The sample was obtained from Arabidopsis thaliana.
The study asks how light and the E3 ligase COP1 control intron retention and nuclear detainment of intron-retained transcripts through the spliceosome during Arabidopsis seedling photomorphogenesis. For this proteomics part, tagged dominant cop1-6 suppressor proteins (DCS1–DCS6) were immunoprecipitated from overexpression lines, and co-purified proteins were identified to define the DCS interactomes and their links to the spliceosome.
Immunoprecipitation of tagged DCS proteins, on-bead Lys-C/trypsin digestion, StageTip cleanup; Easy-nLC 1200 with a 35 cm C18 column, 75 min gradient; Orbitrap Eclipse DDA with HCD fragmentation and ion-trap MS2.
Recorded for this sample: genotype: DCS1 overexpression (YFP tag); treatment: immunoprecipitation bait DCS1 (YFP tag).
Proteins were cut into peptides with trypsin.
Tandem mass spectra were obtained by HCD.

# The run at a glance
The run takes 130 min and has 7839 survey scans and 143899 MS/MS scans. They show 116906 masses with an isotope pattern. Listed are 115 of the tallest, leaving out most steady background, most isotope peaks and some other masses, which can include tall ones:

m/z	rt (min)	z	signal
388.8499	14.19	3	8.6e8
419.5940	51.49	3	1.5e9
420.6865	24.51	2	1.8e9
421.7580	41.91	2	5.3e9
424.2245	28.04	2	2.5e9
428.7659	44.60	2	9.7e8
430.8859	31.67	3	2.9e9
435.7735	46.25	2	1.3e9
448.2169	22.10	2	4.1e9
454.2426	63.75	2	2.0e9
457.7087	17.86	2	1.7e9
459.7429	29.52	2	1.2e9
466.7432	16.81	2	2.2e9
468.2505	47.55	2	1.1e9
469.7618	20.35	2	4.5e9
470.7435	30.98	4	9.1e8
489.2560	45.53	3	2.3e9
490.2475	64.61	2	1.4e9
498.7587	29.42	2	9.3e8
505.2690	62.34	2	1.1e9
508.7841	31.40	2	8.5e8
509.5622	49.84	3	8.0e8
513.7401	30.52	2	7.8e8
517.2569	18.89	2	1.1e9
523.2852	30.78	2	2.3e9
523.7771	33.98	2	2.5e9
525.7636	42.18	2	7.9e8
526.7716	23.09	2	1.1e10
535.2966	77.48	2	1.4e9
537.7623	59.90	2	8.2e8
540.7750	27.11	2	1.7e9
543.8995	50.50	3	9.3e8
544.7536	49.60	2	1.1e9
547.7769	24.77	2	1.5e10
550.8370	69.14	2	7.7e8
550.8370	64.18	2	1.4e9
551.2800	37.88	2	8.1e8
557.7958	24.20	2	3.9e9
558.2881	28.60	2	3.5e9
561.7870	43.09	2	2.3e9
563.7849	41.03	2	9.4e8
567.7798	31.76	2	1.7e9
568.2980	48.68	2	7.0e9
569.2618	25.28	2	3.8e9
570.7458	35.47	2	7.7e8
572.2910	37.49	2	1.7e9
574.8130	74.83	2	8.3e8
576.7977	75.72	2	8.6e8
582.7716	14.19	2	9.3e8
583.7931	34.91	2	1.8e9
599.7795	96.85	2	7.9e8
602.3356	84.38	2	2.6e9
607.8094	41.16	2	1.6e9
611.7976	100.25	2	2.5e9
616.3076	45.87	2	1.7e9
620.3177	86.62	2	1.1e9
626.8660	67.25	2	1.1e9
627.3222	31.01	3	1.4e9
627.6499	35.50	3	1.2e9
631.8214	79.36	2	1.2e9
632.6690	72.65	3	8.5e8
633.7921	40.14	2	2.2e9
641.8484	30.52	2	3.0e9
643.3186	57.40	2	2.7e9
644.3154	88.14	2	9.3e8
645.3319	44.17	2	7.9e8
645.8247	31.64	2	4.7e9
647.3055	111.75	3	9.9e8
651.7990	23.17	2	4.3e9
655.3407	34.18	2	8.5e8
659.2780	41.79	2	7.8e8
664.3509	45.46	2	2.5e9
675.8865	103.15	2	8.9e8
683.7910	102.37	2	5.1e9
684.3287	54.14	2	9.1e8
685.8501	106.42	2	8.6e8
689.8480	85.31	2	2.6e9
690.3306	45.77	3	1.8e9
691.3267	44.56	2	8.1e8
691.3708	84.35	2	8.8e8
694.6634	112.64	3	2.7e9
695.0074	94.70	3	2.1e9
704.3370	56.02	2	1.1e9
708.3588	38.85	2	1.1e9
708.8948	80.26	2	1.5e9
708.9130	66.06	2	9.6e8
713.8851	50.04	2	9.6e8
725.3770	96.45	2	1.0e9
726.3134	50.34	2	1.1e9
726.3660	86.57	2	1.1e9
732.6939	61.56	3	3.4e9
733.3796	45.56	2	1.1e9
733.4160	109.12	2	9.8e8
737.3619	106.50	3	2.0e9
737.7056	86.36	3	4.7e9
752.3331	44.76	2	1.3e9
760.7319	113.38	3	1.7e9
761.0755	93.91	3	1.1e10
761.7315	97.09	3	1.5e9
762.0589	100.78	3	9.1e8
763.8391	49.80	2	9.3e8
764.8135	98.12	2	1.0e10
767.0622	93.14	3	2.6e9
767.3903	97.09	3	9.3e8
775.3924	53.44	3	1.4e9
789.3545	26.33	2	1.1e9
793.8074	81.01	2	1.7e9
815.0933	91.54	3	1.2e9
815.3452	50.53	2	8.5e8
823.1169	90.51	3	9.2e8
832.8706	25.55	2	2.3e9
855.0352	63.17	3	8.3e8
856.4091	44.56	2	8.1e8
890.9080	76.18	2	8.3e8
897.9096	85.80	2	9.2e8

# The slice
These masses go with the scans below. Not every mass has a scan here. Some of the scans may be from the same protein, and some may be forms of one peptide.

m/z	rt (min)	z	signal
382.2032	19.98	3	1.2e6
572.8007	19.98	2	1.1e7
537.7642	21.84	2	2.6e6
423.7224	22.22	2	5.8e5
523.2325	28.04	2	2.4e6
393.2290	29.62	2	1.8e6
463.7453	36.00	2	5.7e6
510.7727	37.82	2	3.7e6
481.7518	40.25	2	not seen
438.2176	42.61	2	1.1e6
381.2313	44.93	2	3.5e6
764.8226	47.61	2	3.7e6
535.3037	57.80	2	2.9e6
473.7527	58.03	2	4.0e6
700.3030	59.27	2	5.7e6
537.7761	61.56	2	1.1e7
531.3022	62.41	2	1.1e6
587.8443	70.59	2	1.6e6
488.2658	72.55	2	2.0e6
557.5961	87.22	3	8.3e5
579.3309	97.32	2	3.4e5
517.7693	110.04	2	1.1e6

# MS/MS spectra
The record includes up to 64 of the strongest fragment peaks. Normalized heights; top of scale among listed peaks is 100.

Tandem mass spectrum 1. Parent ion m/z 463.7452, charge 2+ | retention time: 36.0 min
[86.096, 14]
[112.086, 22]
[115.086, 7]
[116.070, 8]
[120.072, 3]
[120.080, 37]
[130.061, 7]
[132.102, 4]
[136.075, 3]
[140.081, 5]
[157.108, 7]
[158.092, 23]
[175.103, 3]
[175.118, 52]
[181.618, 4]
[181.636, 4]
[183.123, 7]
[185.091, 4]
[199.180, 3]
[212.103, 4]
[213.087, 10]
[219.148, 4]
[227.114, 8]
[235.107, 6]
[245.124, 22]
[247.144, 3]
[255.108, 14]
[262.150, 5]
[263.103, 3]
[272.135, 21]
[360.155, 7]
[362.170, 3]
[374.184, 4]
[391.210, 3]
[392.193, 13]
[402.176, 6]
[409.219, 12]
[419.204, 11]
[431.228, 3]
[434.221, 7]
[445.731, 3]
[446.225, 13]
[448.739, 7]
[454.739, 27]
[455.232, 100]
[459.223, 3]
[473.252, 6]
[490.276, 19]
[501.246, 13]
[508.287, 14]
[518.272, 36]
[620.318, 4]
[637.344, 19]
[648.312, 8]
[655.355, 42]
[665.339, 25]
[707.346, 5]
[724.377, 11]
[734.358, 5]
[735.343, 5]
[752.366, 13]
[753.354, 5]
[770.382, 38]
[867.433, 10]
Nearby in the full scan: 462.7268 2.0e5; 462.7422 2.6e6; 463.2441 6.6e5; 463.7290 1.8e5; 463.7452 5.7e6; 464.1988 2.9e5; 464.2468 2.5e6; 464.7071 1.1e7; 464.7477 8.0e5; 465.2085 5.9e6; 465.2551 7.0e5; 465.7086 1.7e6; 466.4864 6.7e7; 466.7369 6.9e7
First choice: RDFVFSR
Confidence: 0.99
Protein: ENHANCED DISEASE RESISTANCE protein (DUF1336) (At5g35180, F4JYC1)
Ion assignments:
175.118: y1+ +R
262.150: y2+ +S
409.219: y3+ +F
508.287: y4+ +V
655.355: y5+ +F
770.382: y6+ +D
272.135: b2+ +RD
419.204: b3+ +F
518.272: b4+ +V
665.339: b5+ +F
752.366: b6+ +S
157.108: y1-H2O+
158.092: y1-NH3+
245.124: y2-NH3+
392.193: y3-NH3+
490.276: y4-H2O+
637.344: y5-H2O+
753.354: y6-NH3+
255.108: b2-NH3+
402.176: b3-NH3+
501.246: b4-NH3+
648.312: b5-NH3+
734.358: b6-H2O+
735.343: b6-NH3+
391.210: a3+
724.377: a6+
454.739: precursor-H2O++
455.232: precursor-NH3++
219.148: internal-FV-CO
235.107: internal-FS
247.144: internal-FV
263.103: internal-DF
362.170: internal-DFV
112.086: imm(R-NH3)
120.080: imm(F)

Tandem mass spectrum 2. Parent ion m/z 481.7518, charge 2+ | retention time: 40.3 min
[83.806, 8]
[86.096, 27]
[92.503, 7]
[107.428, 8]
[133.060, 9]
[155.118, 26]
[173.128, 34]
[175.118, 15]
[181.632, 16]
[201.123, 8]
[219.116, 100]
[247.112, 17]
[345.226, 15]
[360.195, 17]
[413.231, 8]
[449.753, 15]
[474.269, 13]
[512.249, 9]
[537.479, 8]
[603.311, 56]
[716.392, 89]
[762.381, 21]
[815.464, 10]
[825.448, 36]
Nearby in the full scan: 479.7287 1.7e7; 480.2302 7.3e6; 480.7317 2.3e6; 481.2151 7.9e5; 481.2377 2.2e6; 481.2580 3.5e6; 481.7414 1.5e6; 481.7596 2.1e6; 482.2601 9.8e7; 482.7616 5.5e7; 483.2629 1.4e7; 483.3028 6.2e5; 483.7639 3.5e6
First choice: M[Oxidation]VIEELGR
Confidence: 0.99
Protein: ENHANCED DISEASE RESISTANCE protein (DUF1336) (At5g35180, F4JYC1)
Ion assignments:
175.118: y1+ +R
345.226: y3+ +LG
474.269: y4+ +E
603.311: y5+ +E
716.392: y6+ +I
815.464: y7+ +V
247.112: b2+ +M[Oxidation]V
360.195: b3+ +I
219.116: a2+
449.753: precursor-CH4SO++
86.096: imm(L/I)

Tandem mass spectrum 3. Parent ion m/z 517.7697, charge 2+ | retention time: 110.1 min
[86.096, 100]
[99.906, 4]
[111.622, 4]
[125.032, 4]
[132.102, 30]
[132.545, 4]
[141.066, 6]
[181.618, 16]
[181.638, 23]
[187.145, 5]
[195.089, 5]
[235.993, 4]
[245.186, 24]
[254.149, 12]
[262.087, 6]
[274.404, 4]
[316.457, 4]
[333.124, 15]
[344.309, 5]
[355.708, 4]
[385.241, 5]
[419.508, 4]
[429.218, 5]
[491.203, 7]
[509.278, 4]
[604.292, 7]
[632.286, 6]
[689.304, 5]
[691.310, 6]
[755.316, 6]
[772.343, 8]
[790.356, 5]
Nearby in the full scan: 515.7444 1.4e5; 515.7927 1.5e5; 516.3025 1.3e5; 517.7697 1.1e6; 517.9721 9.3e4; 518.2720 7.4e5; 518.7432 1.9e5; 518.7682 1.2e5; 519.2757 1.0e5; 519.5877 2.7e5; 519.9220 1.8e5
First choice: ANM[Oxidation]WLGTLL
Confidence: 0.99
Protein: CobW C-terminal domain-containing protein (At1g80480, A0A654ESB2)
Ion assignments:
132.102: y1+ +L
245.186: y2+ +L
333.124: b3+ +ANM[Oxidation]
632.286: b5+ +WL
689.304: b6+ +G
790.356: b7+ +T
385.241: y4-H2O+
772.343: b7-H2O+
604.292: a5+
262.087: internal-NM[Oxidation]
86.096: imm(L/I)

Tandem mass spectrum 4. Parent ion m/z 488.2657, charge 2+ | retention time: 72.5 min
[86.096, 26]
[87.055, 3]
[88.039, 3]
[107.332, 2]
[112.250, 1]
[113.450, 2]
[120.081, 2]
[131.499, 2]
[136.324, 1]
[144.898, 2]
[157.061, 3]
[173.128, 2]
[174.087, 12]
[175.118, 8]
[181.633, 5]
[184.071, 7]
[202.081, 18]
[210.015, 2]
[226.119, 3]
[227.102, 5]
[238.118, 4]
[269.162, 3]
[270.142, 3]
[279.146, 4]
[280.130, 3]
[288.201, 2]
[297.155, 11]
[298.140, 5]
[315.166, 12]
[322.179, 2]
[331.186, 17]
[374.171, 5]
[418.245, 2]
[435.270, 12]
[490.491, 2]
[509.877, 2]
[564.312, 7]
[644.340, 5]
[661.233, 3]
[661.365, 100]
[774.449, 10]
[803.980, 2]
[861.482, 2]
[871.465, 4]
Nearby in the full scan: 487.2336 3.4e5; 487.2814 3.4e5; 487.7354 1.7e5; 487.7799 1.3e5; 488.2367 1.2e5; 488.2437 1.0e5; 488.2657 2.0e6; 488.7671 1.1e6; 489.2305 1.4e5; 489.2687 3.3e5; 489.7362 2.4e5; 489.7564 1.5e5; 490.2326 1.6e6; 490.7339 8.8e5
First choice: NSLPEFLR
Confidence: 0.99
Protein: Protein ACTIVITY OF BC1 COMPLEX KINASE 3, chloroplastic (ABC1K3, Q9MA15)
Ion assignments:
175.118: y1+ +R
288.201: y2+ +L
435.270: y3+ +F
564.312: y4+ +E
661.365: y5+ +P
331.186: y5++
774.449: y6+ +L
861.482: y7+ +S
202.081: b2+ +NS
315.166: b3+ +L
418.245: y3-NH3+
644.340: y5-NH3+
322.179: y5-H2O++
184.071: b2-H2O+
297.155: b3-H2O+
298.140: b3-NH3+
87.055: a1+
174.087: a2+
227.102: internal-PE
374.171: internal-PEF
86.096: imm(L/I)
120.081: imm(F)

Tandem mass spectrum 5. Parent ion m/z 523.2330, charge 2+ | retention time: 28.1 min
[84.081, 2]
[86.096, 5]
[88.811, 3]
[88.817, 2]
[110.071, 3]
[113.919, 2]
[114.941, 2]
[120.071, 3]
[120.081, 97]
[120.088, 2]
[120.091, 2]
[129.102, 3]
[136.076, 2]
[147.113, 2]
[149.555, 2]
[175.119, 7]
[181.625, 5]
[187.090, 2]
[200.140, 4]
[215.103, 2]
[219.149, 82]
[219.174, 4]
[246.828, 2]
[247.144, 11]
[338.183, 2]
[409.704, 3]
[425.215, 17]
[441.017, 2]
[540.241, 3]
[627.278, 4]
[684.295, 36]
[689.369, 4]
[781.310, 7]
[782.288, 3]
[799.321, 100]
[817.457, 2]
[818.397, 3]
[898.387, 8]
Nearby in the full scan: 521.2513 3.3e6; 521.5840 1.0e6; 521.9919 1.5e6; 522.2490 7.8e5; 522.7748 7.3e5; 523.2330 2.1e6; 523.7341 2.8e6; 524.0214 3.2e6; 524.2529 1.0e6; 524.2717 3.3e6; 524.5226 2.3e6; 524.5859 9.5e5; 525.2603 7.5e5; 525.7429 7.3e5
First choice: FVDGSDSYR
Confidence: 0.99
Protein: ENHANCED DISEASE RESISTANCE protein (DUF1336) (At5g35180, F4JYC1)
Ion assignments:
175.119: y1+ +R
338.183: y2+ +Y
425.215: y3+ +S
540.241: y4+ +D
627.278: y5+ +S
684.295: y6+ +G
799.321: y7+ +D
898.387: y8+ +V
247.144: b2+ +FV
781.310: y7-H2O+
782.288: y7-NH3+
219.149: a2+
215.103: internal-VD
120.081: imm(F)
136.076: imm(Y)

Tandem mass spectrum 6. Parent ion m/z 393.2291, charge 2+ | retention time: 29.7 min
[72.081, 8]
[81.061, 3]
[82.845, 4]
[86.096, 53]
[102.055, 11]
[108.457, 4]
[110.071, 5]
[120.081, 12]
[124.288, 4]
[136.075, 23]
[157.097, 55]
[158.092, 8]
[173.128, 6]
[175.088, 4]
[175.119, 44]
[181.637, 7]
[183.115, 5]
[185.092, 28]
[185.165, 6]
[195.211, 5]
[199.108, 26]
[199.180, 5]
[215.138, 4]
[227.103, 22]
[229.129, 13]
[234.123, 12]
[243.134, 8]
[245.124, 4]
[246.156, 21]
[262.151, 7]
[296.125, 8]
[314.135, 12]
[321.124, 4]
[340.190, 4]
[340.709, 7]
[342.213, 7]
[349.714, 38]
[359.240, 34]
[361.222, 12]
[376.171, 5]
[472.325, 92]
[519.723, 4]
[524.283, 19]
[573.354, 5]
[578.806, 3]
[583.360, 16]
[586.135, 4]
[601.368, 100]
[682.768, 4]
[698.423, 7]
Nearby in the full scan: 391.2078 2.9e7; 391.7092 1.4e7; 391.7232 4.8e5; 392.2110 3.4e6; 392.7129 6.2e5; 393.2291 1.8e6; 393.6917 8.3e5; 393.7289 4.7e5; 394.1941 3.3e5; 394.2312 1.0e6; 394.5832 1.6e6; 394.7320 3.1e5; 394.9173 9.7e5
First choice: SPELIAR
Confidence: 0.99
Protein: Protein ACTIVITY OF BC1 COMPLEX KINASE 3, chloroplastic (ABC1K3, Q9MA15)
Ion assignments:
175.119: y1+ +R
246.156: y2+ +A
359.240: y3+ +I
472.325: y4+ +L
601.368: y5+ +E
698.423: y6+ +P
349.714: y6++
185.092: b2+ +SP
314.135: b3+ +E
158.092: y1-NH3+
229.129: y2-NH3+
342.213: y3-NH3+
583.360: y5-H2O+
340.709: y6-H2O++
296.125: b3-H2O+
157.097: a2+
199.108: internal-PE-CO
215.138: internal-EL-CO
227.103: internal-PE
243.134: internal-EL
340.190: internal-PEL
86.096: imm(L/I)
102.055: imm(E)

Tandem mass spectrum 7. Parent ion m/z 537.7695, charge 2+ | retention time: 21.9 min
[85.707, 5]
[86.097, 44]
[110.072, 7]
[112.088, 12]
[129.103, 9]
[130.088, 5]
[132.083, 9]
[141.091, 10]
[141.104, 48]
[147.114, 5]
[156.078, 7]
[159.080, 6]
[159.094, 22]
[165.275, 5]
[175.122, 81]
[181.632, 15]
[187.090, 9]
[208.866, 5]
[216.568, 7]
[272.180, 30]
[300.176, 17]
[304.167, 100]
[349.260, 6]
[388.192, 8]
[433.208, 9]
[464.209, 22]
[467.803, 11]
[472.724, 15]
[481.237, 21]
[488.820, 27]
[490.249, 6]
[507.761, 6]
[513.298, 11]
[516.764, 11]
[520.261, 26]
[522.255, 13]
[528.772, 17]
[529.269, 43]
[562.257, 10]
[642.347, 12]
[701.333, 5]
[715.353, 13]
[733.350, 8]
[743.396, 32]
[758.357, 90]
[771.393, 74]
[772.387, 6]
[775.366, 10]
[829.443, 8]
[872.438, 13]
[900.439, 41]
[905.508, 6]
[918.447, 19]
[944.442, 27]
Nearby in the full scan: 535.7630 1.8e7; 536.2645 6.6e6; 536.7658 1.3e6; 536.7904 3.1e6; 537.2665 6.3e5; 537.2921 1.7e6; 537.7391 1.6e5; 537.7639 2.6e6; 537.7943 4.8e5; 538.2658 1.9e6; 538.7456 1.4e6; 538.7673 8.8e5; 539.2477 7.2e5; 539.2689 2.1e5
First choice: LWGREEER
Confidence: 0.99
Protein: CobW C-terminal domain-containing protein (At1g80480, A0A654ESB2)
Ion assignments:
175.122: y1+ +R
304.167: y2+ +E
433.208: y3+ +E
562.257: y4+ +E
388.192: y6++ +GR
481.237: y7++ +W
300.176: b2+ +LW
513.298: b4+ +GR
642.347: b5+ +E
771.393: b6+ +E
900.439: b7+ +E
701.333: y5-NH3+
758.357: y6-NH3+
944.442: y7-NH3+
472.724: y7-NH3++
272.180: a2+
743.396: a6+
872.438: a7+
528.772: precursor-H2O++
529.269: precursor-NH3++
86.097: imm(L/I)
112.088: imm(R-NH3)
159.094: imm(W)

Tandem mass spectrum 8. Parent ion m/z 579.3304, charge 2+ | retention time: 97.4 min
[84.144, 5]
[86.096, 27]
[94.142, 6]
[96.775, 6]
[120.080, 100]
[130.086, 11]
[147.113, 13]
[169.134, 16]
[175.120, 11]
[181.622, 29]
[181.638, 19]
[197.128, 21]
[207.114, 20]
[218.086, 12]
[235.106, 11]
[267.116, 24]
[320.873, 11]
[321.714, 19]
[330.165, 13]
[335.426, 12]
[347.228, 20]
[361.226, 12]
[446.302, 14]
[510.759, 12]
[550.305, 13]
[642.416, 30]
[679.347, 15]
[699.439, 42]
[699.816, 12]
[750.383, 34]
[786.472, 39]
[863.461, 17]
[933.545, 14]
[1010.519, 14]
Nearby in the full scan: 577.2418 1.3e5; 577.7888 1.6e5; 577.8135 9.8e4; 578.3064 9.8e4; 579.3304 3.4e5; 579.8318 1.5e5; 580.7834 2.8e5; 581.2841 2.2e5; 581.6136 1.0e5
First choice: [Gln->pyro-Glu]-QIFSGPVVTVK
Confidence: 0.99
Protein: Putative 4-hydroxy-4-methyl-2-oxoglutarate aldolase 1 (At3g02770, Q9M8R9) (or a close relative)
Ion assignments:
147.113: y1+ +K
347.228: y3+ +TV
446.302: y4+ +V
642.416: y6+ +PV
321.714: y6++
699.439: y7+ +G
786.472: y8+ +S
933.545: y9+ +F
130.086: y1-NH3+
207.114: b2-H2O+
197.128: a2+
235.106: internal-FS
86.096: imm(L/I)
120.080: imm(F)

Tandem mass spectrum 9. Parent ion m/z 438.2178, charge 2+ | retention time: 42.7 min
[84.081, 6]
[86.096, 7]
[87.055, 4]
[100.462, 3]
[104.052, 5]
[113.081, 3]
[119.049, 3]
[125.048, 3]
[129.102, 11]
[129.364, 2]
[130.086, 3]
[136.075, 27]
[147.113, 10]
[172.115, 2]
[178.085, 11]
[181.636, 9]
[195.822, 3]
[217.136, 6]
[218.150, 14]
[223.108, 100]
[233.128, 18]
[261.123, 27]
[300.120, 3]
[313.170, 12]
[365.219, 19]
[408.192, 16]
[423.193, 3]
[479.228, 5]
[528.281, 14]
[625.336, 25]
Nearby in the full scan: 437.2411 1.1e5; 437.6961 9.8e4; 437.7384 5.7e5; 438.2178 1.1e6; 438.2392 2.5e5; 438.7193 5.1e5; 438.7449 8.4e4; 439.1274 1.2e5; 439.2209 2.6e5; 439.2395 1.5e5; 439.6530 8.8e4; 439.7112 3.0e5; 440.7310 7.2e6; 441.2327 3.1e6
First choice: SYPYFAK
Confidence: 0.99
Protein: Protein ACTIVITY OF BC1 COMPLEX KINASE 3, chloroplastic (ABC1K3, Q9MA15)
Ion assignments:
147.113: y1+ +K
218.150: y2+ +A
365.219: y3+ +F
528.281: y4+ +Y
625.336: y5+ +P
313.170: y5++
129.102: y1-H2O+
130.086: y1-NH3+
223.108: a2+
233.128: internal-YP-CO
261.123: internal-YP
408.192: internal-PYF
479.228: internal-PYFA
84.081: imm(K-NH3)
136.075: imm(Y)

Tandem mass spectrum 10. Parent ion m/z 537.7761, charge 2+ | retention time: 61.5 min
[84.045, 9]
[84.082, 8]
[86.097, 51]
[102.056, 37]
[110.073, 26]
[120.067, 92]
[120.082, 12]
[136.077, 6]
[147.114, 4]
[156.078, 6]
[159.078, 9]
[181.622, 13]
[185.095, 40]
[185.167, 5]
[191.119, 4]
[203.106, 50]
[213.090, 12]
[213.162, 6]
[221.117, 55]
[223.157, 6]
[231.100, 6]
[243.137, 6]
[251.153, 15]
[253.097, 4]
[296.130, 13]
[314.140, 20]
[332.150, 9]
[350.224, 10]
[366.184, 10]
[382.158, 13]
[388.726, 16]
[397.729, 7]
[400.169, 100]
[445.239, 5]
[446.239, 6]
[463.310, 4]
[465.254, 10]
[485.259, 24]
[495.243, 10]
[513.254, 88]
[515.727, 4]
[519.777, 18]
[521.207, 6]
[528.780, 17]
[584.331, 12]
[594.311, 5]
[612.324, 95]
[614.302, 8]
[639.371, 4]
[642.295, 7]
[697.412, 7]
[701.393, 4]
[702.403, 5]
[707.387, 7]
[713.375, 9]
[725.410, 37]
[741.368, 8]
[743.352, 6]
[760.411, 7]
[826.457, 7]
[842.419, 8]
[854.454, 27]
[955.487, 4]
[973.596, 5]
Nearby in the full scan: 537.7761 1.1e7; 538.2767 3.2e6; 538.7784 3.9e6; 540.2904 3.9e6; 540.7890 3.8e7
First choice: FDHIVIETT
Confidence: 0.99
Protein: CobW C-terminal domain-containing protein (At1g80480, A0A654ESB2)
Ion assignments:
120.067: y1+ +T
221.117: y2+ +T
400.169: b3+ +FDH
513.254: b4+ +I
612.324: b5+ +V
725.410: b6+ +I
854.454: b7+ +E
102.056: y1-H2O+
203.106: y2-H2O+
332.150: y3-H2O+
445.239: y4-H2O+
397.729: y7-H2O++
382.158: b3-H2O+
495.243: b4-H2O+
594.311: b5-H2O+
485.259: a4+
584.331: a5+
697.412: a6+
826.457: a7+
528.780: precursor-H2O++
185.167: internal-IV-CO
213.090: internal-ET-H2O
213.162: internal-IV
223.157: internal-HI-CO
231.100: internal-ET
243.137: internal-IE
251.153: internal-HI
253.097: internal-DH
350.224: internal-HIV
366.184: internal-DHI
463.310: internal-HIVI
465.254: internal-DHIV
84.045: imm(E-H2O)
86.097: imm(L/I)
110.073: imm(H)
120.082: imm(F)

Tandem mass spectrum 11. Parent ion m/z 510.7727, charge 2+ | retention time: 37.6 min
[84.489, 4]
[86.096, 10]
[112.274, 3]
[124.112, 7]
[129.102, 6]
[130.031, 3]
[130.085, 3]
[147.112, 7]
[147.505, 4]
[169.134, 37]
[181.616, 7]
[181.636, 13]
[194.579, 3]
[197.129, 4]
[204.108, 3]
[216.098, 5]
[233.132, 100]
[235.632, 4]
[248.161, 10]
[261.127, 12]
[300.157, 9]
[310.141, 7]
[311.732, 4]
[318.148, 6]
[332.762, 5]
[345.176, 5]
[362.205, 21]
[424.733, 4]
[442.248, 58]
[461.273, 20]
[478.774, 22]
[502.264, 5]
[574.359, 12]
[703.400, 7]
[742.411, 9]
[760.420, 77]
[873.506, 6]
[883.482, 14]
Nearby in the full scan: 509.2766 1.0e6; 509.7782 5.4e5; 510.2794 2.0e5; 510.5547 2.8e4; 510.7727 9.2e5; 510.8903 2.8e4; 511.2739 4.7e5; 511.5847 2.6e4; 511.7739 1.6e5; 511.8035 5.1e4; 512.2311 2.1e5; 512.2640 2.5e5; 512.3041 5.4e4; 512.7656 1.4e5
First choice: M[Oxidation]IGELVNTK
Confidence: 0.99
Protein: CobW C-terminal domain-containing protein (At1g80480, A0A654ESB2)
Ion assignments:
147.112: y1+ +K
248.161: y2+ +T
362.205: y3+ +N
461.273: y4+ +V
574.359: y5+ +L
703.400: y6+ +E
760.420: y7+ +G
873.506: y8+ +I
261.127: b2+ +M[Oxidation]I
318.148: b3+ +G
129.102: y1-H2O+
130.085: y1-NH3+
345.176: y3-NH3+
742.411: y7-H2O+
197.129: b2-CH4SO+
233.132: a2+
478.774: precursor-CH4SO++
502.264: precursor-NH3++
216.098: internal-NT
300.157: internal-IGE
86.096: imm(L/I)

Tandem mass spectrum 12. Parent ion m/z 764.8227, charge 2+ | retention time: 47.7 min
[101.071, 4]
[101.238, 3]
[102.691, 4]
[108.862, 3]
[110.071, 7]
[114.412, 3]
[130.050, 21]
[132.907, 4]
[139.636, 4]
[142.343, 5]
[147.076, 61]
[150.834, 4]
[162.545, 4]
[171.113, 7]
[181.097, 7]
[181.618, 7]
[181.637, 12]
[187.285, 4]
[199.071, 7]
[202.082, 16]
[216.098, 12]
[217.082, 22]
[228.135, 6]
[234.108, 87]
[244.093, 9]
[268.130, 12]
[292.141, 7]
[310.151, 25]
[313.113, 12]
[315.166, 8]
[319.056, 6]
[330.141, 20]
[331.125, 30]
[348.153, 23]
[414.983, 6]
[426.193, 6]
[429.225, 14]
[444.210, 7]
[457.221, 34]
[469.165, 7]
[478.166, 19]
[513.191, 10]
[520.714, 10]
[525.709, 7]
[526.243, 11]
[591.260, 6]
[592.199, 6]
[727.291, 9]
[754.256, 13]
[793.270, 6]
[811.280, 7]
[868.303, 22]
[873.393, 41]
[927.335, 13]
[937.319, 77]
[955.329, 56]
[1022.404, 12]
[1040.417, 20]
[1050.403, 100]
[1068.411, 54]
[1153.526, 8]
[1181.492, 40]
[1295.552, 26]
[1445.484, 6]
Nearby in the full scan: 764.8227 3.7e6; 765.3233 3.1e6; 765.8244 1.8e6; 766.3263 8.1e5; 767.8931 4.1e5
First choice: no reliable match

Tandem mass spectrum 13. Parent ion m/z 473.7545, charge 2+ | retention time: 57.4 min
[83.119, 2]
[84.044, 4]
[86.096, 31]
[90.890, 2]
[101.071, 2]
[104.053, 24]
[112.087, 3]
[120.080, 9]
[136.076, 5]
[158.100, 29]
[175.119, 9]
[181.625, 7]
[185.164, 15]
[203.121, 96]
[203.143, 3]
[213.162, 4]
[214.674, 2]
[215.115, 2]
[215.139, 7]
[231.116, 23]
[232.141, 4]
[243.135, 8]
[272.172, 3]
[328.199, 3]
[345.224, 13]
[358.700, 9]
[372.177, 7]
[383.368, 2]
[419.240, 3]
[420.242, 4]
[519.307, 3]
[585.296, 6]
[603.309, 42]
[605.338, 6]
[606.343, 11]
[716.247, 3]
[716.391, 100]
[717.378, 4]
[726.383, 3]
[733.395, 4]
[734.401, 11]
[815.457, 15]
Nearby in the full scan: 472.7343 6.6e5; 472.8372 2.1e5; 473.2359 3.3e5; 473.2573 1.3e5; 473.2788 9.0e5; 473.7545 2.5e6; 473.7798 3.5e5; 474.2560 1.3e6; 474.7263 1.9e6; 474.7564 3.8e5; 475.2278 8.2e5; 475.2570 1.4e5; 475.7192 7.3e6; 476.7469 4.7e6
Against scan 2, the neutral mass is about 15.99 Da lighter. Shared peaks include scan 2's y1+, y3+, y5+, y6+ and y7+. Shifted by that mass: that scan's b2+ to 231.116.
First choice: MVIEELGR
Confidence: 0.99
Protein: ENHANCED DISEASE RESISTANCE protein (DUF1336) (At5g35180, F4JYC1)
Ion assignments:
175.119: y1+ +R
232.141: y2+ +G
345.224: y3+ +L
603.309: y5+ +EE
716.391: y6+ +I
358.700: y6++
815.457: y7+ +V
231.116: b2+ +MV
215.115: y2-NH3+
328.199: y3-NH3+
585.296: y5-H2O+
203.121: a2+
185.164: internal-VI-CO
213.162: internal-VI
215.139: internal-IE-CO
243.135: internal-IE
372.177: internal-IEE
84.044: imm(E-H2O)
86.096: imm(L/I)
104.053: imm(M)
112.087: imm(R-NH3)

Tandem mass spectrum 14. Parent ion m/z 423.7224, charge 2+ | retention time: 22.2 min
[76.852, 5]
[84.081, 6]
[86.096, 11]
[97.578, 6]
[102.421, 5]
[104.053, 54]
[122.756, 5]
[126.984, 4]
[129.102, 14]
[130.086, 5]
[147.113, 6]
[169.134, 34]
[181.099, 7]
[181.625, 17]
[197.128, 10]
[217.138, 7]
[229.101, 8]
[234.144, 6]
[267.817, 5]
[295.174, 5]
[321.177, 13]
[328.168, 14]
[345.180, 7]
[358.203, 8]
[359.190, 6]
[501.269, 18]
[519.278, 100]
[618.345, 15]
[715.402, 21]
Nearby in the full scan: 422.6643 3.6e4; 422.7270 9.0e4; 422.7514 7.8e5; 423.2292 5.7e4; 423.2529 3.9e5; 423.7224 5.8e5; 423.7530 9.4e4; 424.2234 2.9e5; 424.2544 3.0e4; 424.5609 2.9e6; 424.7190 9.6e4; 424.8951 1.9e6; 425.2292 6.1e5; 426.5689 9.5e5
First choice: MPVPTSSK
Confidence: 0.99
Protein: Delta(12)-fatty-acid desaturase (FAD2, P46313)
Ion assignments:
147.113: y1+ +K
234.144: y2+ +S
321.177: y3+ +S
519.278: y5+ +PT
618.345: y6+ +V
715.402: y7+ +P
358.203: y7++
229.101: b2+ +MP
328.168: b3+ +V
129.102: y1-H2O+
130.086: y1-NH3+
501.269: y5-H2O+
169.134: internal-PV-CO
197.128: internal-PV
84.081: imm(K-NH3)
104.053: imm(M)

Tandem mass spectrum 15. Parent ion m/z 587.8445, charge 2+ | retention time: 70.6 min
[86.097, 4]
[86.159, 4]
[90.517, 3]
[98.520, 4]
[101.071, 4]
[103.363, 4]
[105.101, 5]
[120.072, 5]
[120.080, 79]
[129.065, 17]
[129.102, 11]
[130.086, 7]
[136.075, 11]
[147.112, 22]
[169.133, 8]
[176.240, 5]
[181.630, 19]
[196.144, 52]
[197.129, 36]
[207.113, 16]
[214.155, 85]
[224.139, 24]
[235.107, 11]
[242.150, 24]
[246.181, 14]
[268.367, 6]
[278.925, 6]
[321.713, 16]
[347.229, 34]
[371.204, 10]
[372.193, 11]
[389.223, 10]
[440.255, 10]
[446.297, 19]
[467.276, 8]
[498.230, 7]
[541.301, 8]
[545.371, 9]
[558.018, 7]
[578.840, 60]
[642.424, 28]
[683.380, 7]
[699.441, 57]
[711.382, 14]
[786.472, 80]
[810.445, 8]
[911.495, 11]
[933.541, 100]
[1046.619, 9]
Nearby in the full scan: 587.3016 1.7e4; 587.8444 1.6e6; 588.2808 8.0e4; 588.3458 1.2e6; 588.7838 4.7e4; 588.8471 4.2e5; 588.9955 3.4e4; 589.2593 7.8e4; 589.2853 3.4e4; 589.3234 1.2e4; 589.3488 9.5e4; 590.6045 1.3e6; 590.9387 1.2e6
Against scan 8, this peptide measures about 17.03 Da heavier. Shared peaks include scan 8's y1+, y3+, y4+, y6+, y6++, y7+, y8+ and y9+.
First choice: QIFSGPVVTVK
Confidence: 0.99
Protein: Putative 4-hydroxy-4-methyl-2-oxoglutarate aldolase 1 (At3g02770, Q9M8R9) (or a close relative)
Ion assignments:
147.112: y1+ +K
246.181: y2+ +V
347.229: y3+ +T
446.297: y4+ +V
545.371: y5+ +V
642.424: y6+ +P
321.713: y6++
699.441: y7+ +G
786.472: y8+ +S
933.541: y9+ +F
467.276: y9++
1046.619: y10+ +I
242.150: b2+ +QI
389.223: b3+ +F
129.102: y1-H2O+
130.086: y1-NH3+
224.139: b2-H2O+
371.204: b3-H2O+
372.193: b3-NH3+
711.382: b7-H2O+
810.445: b8-H2O+
911.495: b9-H2O+
101.071: a1+
214.155: a2+
578.840: precursor-H2O++
169.133: internal-PV-CO
197.129: internal-PV
207.113: internal-FS-CO
235.107: internal-FS
86.097: imm(L/I)
120.080: imm(F)

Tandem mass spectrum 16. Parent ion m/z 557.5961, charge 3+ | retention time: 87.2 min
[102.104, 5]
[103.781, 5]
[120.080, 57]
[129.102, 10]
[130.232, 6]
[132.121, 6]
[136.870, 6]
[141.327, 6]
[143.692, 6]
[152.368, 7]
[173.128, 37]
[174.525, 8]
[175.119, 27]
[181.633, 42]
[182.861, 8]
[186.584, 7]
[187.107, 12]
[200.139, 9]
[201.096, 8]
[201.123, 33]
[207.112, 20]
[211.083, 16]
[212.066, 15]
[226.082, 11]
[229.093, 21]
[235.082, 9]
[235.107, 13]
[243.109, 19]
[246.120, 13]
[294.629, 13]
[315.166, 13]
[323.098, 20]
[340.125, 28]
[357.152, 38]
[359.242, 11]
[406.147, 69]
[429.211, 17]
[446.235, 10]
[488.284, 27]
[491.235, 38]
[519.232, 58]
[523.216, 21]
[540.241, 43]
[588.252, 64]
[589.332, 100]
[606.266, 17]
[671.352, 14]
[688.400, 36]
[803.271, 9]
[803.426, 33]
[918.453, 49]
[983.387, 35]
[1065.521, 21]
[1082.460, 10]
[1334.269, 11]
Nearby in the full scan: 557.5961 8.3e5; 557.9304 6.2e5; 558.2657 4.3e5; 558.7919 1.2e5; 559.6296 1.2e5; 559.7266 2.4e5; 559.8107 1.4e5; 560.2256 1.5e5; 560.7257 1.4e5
First choice: HN[Ammonia-loss]GNISFDDVTEIAR
Confidence: 0.55
Runners-up: HNGN[Ammonia-loss]ISFDDVTEIAR (confidence 0.20); something else (confidence 0.25)
Protein: Large ribosomal subunit protein uL11z (RPL12A, P50883) (or a close relative), if the peptide is right
Ion assignments (first sequence):
175.119: y1+ +R
359.242: y3+ +IA
488.284: y4+ +E
589.332: y5+ +T
688.400: y6+ +V
803.426: y7+ +D
918.453: y8+ +D
1065.521: y9+ +F
235.082: b2+ +HN[Ammonia-loss]
406.147: b4+ +GN
519.232: b5+ +I
606.266: b6+ +S
983.387: b9+ +FDD
1082.460: b10+ +V
588.252: b6-H2O+
294.629: b6-H2O++
491.235: a5+
173.128: internal-IS-CO
201.123: internal-IS
207.112: internal-SF-CO
235.107: internal-SF
315.166: internal-NIS
120.080: imm(F)

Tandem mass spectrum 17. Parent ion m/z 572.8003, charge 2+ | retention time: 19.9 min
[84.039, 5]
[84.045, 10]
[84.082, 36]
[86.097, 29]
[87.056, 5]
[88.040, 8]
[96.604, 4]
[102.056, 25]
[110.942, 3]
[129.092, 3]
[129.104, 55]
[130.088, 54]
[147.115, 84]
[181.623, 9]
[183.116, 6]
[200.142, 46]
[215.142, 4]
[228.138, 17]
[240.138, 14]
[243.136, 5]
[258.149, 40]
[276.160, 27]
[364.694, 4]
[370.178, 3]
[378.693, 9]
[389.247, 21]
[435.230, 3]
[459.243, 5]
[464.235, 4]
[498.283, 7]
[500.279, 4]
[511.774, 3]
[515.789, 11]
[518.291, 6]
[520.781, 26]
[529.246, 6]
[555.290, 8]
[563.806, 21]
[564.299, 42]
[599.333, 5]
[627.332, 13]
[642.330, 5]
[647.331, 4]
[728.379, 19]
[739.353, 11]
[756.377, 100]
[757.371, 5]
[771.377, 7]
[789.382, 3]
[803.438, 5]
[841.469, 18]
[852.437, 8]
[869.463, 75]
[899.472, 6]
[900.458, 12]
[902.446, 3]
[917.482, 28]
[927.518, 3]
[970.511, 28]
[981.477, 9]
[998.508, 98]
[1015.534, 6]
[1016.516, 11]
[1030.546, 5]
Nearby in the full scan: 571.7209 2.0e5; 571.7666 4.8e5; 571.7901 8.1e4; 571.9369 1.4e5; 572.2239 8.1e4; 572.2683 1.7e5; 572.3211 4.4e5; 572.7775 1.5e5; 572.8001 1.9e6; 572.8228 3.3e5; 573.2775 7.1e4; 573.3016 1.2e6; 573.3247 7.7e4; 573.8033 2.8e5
First choice: NLNREELEK
Confidence: 0.99
Protein: CobW C-terminal domain-containing protein (At1g80480, A0A654ESB2)
Ion assignments:
147.115: y1+ +K
276.160: y2+ +E
389.247: y3+ +L
518.291: y4+ +E
647.331: y5+ +E
803.438: y6+ +R
917.482: y7+ +N
459.243: y7++
515.789: y8++ +L
228.138: b2+ +NL
498.283: b4+ +NR
627.332: b5+ +E
756.377: b6+ +E
378.693: b6++
869.463: b7+ +L
435.230: b7++
998.508: b8+ +E
129.104: y1-H2O+
130.088: y1-NH3+
258.149: y2-H2O+
500.279: y4-H2O+
899.472: y7-H2O+
900.458: y7-NH3+
739.353: b6-NH3+
370.178: b6-NH3++
852.437: b7-NH3+
981.477: b8-NH3+
87.056: a1+
200.142: a2+
599.333: a5+
728.379: a6+
841.469: a7+
970.511: a8+
563.806: precursor-H2O++
564.299: precursor-NH3++
215.142: internal-EL-CO
243.136: internal-EL
529.246: internal-NREE
84.045: imm(E-H2O)
84.082: imm(K-NH3)
86.097: imm(L/I)
102.056: imm(E)

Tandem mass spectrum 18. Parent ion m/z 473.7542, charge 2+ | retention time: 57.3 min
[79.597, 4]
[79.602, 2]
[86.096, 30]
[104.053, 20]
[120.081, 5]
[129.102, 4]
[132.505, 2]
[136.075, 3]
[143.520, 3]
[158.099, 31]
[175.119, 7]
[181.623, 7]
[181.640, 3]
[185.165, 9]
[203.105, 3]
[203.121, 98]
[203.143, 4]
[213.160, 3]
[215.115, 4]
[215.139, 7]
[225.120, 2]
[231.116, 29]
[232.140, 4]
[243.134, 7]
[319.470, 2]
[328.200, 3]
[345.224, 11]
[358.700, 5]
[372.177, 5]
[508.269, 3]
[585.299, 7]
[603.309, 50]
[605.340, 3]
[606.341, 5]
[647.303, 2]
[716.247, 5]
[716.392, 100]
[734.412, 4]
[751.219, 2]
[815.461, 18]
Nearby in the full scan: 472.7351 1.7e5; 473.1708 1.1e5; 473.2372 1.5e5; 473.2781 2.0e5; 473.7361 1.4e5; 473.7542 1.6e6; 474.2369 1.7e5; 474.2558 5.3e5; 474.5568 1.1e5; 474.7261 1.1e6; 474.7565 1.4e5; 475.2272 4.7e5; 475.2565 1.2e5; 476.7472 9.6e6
The same precursor as scan 13 and at about the same time. The peaks in common include scan 13's b2+, y1+, y2+, y3+, y5+, y6+, y6++ and y7+.
First choice: MVIEELGR
Confidence: 0.99
Protein: ENHANCED DISEASE RESISTANCE protein (DUF1336) (At5g35180, F4JYC1)
Ion assignments:
175.119: y1+ +R
232.140: y2+ +G
345.224: y3+ +L
603.309: y5+ +EE
716.392: y6+ +I
358.700: y6++
815.461: y7+ +V
231.116: b2+ +MV
215.115: y2-NH3+
328.200: y3-NH3+
585.299: y5-H2O+
203.121: a2+
185.165: internal-VI-CO
213.160: internal-VI
215.139: internal-IE-CO
243.134: internal-IE
372.177: internal-IEE
86.096: imm(L/I)
104.053: imm(M)

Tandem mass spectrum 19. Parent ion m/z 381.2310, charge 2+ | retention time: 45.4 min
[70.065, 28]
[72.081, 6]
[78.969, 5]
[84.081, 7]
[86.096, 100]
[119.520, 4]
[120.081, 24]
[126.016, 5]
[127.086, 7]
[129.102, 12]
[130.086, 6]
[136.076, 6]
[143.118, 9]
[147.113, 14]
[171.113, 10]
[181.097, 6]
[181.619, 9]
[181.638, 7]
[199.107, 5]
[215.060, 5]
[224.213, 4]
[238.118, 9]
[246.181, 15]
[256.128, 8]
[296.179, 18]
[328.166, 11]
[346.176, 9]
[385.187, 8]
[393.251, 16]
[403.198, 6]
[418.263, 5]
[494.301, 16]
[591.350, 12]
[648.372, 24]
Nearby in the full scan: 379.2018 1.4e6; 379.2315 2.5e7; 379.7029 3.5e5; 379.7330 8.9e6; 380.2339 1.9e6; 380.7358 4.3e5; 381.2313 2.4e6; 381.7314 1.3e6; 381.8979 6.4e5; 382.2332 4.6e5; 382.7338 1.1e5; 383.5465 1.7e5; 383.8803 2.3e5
First choice: LGPTFVK
Confidence: 0.99
Protein: Protein ACTIVITY OF BC1 COMPLEX KINASE 3, chloroplastic (ABC1K3, Q9MA15) (or a close relative)
Ion assignments:
147.113: y1+ +K
246.181: y2+ +V
393.251: y3+ +F
494.301: y4+ +T
591.350: y5+ +P
296.179: y5++
648.372: y6+ +G
171.113: b2+ +LG
129.102: y1-H2O+
130.086: y1-NH3+
143.118: a2+
181.097: internal-PT-H2O
199.107: internal-PT
238.118: internal-GPT-H2O
256.128: internal-GPT
328.166: internal-PTF-H2O
346.176: internal-PTF
403.198: internal-GPTF
70.065: imm(P)
72.081: imm(V)
84.081: imm(K-NH3)
86.096: imm(L/I)
120.081: imm(F)

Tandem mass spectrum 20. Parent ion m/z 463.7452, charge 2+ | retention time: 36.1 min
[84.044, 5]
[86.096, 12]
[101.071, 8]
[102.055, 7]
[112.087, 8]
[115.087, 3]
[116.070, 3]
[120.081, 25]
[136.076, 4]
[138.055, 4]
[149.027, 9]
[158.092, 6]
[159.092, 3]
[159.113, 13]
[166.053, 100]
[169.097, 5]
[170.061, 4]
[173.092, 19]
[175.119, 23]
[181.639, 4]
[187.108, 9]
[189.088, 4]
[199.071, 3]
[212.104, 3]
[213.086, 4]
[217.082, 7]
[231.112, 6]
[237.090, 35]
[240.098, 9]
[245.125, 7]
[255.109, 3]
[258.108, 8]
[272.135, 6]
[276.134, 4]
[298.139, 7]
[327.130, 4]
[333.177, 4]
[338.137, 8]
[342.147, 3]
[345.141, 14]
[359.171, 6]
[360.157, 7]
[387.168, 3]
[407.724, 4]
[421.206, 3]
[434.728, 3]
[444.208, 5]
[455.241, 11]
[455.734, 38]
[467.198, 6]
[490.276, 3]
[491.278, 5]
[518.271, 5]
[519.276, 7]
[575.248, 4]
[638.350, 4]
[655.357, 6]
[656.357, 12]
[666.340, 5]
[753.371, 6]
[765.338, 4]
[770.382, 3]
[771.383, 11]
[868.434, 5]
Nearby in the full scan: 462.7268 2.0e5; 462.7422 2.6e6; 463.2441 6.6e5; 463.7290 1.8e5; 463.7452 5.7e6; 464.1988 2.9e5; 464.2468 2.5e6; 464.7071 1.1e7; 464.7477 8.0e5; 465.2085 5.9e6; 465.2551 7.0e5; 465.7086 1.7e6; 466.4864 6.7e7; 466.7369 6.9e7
Same precursor as scan 1 and at about the same time. Shared peaks include scan 1's b2+, b4+, y1+, y5+ and y6+.
First choice: RDFVFSR
Confidence: 0.95
Protein: ENHANCED DISEASE RESISTANCE protein (DUF1336) (At5g35180, F4JYC1)
Ion assignments:
175.119: y1+ +R
655.357: y5+
770.382: y6+ +D
272.135: b2+ +RD
518.271: b4+ +FV
333.177: b5++ +F
158.092: y1-NH3+
245.125: y2-NH3+
490.276: y4-H2O+
255.109: b2-NH3+
112.087: imm(R-NH3)
120.081: imm(F)

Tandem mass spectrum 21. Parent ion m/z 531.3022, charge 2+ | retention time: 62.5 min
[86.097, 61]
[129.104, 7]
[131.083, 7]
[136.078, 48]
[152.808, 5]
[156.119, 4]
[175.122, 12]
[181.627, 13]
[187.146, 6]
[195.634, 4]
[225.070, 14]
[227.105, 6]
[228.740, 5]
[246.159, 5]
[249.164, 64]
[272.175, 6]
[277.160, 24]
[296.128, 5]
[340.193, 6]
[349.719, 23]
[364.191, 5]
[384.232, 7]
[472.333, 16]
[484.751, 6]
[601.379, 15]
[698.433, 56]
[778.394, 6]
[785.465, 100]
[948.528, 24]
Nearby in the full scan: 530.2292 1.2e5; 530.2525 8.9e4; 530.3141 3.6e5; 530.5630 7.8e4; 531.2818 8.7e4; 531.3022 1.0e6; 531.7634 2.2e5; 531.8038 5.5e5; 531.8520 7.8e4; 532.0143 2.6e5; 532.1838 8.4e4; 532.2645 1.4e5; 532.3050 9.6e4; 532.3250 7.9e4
Relative to scan 6, the neutral mass is about 276.15 Da heavier. Shared peaks include scan 6's y1+, y2+, y4+, y5+, y6+ and y6++.
First choice: IYSPELIAR
Confidence: 0.99
Protein: Protein ACTIVITY OF BC1 COMPLEX KINASE 3, chloroplastic (ABC1K3, Q9MA15)
Ion assignments:
175.122: y1+ +R
246.159: y2+ +A
472.333: y4+ +LI
601.379: y5+ +E
698.433: y6+ +P
349.719: y6++
785.465: y7+ +S
948.528: y8+ +Y
277.160: b2+ +IY
364.191: b3+ +S
384.232: y7-H2O++
249.164: a2+
227.105: internal-PE
340.193: internal-PEL
86.097: imm(L/I)
136.078: imm(Y)

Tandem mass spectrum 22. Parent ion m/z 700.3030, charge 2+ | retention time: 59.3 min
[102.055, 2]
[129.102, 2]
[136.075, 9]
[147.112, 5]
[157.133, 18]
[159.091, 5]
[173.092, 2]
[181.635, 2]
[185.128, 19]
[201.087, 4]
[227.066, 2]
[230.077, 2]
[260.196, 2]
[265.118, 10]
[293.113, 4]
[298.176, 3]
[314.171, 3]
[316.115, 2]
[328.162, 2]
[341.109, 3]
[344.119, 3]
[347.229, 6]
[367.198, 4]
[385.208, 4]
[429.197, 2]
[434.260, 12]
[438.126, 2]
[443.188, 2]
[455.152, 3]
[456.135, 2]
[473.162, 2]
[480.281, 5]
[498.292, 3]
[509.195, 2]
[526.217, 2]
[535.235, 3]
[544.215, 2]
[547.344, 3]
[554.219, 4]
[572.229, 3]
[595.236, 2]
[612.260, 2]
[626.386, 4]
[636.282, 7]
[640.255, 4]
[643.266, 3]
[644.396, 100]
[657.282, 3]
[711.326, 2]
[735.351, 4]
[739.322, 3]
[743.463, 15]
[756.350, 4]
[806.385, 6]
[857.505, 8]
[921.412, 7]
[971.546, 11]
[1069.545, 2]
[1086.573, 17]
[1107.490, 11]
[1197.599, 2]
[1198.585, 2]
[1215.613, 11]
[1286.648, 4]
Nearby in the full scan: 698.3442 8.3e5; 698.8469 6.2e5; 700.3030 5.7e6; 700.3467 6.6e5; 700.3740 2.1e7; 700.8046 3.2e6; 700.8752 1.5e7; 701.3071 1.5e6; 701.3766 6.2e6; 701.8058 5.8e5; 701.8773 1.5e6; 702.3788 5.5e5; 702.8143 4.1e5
First choice: YEWDAVTGDSEK
Confidence: 0.99
Protein: ENHANCED DISEASE RESISTANCE protein (DUF1336) (At5g35180, F4JYC1)
Ion assignments:
147.112: y1+ +K
535.235: y5+
636.282: y6+ +T
735.351: y7+ +V
806.385: y8+ +A
921.412: y9+ +D
1107.490: y10+ +W
293.113: b2+ +YE
129.102: y1-H2O+
265.118: a2+
102.055: imm(E)
136.075: imm(Y)
159.091: imm(W)
Probable co-eluting peptide: LAEDNNVPLSSIK, 2+, precursor 700.37. Ions: b2+ 185.128, y2+ 260.196, b3+ 314.171, y3+ 347.229, b4+ 429.197, y4+ 434.260, y5+ 547.344, y6+ 644.396, b6+ 657.282, y7+ 743.463, b7+ 756.350, y8+ 857.505, y9+ 971.546, y10+ 1086.573, y11+ 1215.613, y12+ 1286.648

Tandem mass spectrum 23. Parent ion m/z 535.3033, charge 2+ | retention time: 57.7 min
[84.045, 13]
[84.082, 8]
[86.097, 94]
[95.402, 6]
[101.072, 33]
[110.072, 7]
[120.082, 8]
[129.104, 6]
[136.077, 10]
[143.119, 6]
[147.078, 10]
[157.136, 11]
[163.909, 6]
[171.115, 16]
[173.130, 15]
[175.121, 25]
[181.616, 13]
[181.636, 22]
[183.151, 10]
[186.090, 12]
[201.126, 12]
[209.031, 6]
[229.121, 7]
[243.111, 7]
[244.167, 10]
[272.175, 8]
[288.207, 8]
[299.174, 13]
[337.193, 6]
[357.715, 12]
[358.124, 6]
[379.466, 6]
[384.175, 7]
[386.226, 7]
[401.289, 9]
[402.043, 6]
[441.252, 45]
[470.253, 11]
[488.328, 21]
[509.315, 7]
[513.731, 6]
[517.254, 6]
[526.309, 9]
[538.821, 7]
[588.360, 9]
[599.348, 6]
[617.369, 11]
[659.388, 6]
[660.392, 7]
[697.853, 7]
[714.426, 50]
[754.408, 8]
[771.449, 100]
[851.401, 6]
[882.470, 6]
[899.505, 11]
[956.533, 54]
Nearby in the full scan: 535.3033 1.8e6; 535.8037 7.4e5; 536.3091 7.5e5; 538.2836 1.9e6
First choice: IGQGPESLLR
Confidence: 0.99
Protein: ENHANCED DISEASE RESISTANCE protein (DUF1336) (At5g35180, F4JYC1)
Ion assignments:
175.121: y1+ +R
288.207: y2+ +L
401.289: y3+ +L
488.328: y4+ +S
617.369: y5+ +E
714.426: y6+ +P
357.715: y6++
771.449: y7+ +G
386.226: y7++
899.505: y8+ +Q
956.533: y9+ +G
171.115: b2+ +IG
299.174: b3+ +Q
882.470: y8-NH3+
441.252: y8-H2O++
470.253: y9-NH3++
143.119: a2+
526.309: precursor-H2O++
173.130: internal-SL-CO
186.090: internal-GQ
201.126: internal-SL
243.111: internal-GQG
84.045: imm(E-H2O)
86.097: imm(L/I)
101.072: imm(Q)

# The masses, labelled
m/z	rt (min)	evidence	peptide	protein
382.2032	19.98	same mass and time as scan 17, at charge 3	NLNREELEK	CobW C-terminal domain-containing protein (A0A654ESB2)
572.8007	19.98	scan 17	NLNREELEK	CobW C-terminal domain-containing protein (A0A654ESB2)
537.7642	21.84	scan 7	LWGREEER	CobW C-terminal domain-containing protein (A0A654ESB2)
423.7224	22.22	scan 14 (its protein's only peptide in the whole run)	MPVPTSSK	FAD2 (rests on one peptide)
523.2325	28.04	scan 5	FVDGSDSYR	ENHANCED DISEASE RESISTANCE protein (DUF1336) (F4JYC1)
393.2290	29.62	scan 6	SPELIAR	ABC1K3
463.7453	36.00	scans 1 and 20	RDFVFSR	ENHANCED DISEASE RESISTANCE protein (DUF1336) (F4JYC1)
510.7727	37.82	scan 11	M[Oxidation]IGELVNTK	CobW C-terminal domain-containing protein (A0A654ESB2)
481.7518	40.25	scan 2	M[Oxidation]VIEELGR	ENHANCED DISEASE RESISTANCE protein (DUF1336) (F4JYC1)
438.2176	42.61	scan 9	SYPYFAK	ABC1K3
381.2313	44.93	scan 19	LGPTFVK	ABC1K3 (or a close relative)
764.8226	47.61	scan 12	unlabelled	-
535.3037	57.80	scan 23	IGQGPESLLR	ENHANCED DISEASE RESISTANCE protein (DUF1336) (F4JYC1)
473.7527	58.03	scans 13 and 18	MVIEELGR	ENHANCED DISEASE RESISTANCE protein (DUF1336) (F4JYC1)
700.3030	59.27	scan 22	YEWDAVTGDSEK	ENHANCED DISEASE RESISTANCE protein (DUF1336) (F4JYC1)
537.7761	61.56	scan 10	FDHIVIETT	CobW C-terminal domain-containing protein (A0A654ESB2)
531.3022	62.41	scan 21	IYSPELIAR	ABC1K3
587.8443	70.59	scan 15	QIFSGPVVTVK	At3g02770 (or a close relative)
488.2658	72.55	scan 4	NSLPEFLR	ABC1K3
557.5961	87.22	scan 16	HN[Ammonia-loss]GNISFDDVTEIAR (uncertain)	RPL12A (or a close relative), if the peptide is right
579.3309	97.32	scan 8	[Gln->pyro-Glu]-QIFSGPVVTVK	At3g02770 (or a close relative)
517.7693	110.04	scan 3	ANM[Oxidation]WLGTLL	CobW C-terminal domain-containing protein (A0A654ESB2)

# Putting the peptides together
- Scans 1, 2, 5, 13, 18, 20, 22 and 23: 5 peptides of ENHANCED DISEASE RESISTANCE protein (DUF1336) (At5g35180, F4JYC1). These scans cover residues 114-121, 210-219, 313-324, 351-357 and 695-703 of its 811 residues.
- Scans 3, 7, 10, 11 and 17: 5 peptides of CobW C-terminal domain-containing protein (At1g80480, A0A654ESB2). These scans cover residues 164-172, 176-184, 365-373, 412-419 and 429-437 of its 444 residues.
- Scans 4, 6, 9, 19 and 21: 5 peptides of Protein ACTIVITY OF BC1 COMPLEX KINASE 3, chloroplastic (ABC1K3, Q9MA15). These scans cover residues 95-103, 157-163, 516-522 and 610-617 of its 711 residues. 1 of the peptides could also come from a close relative.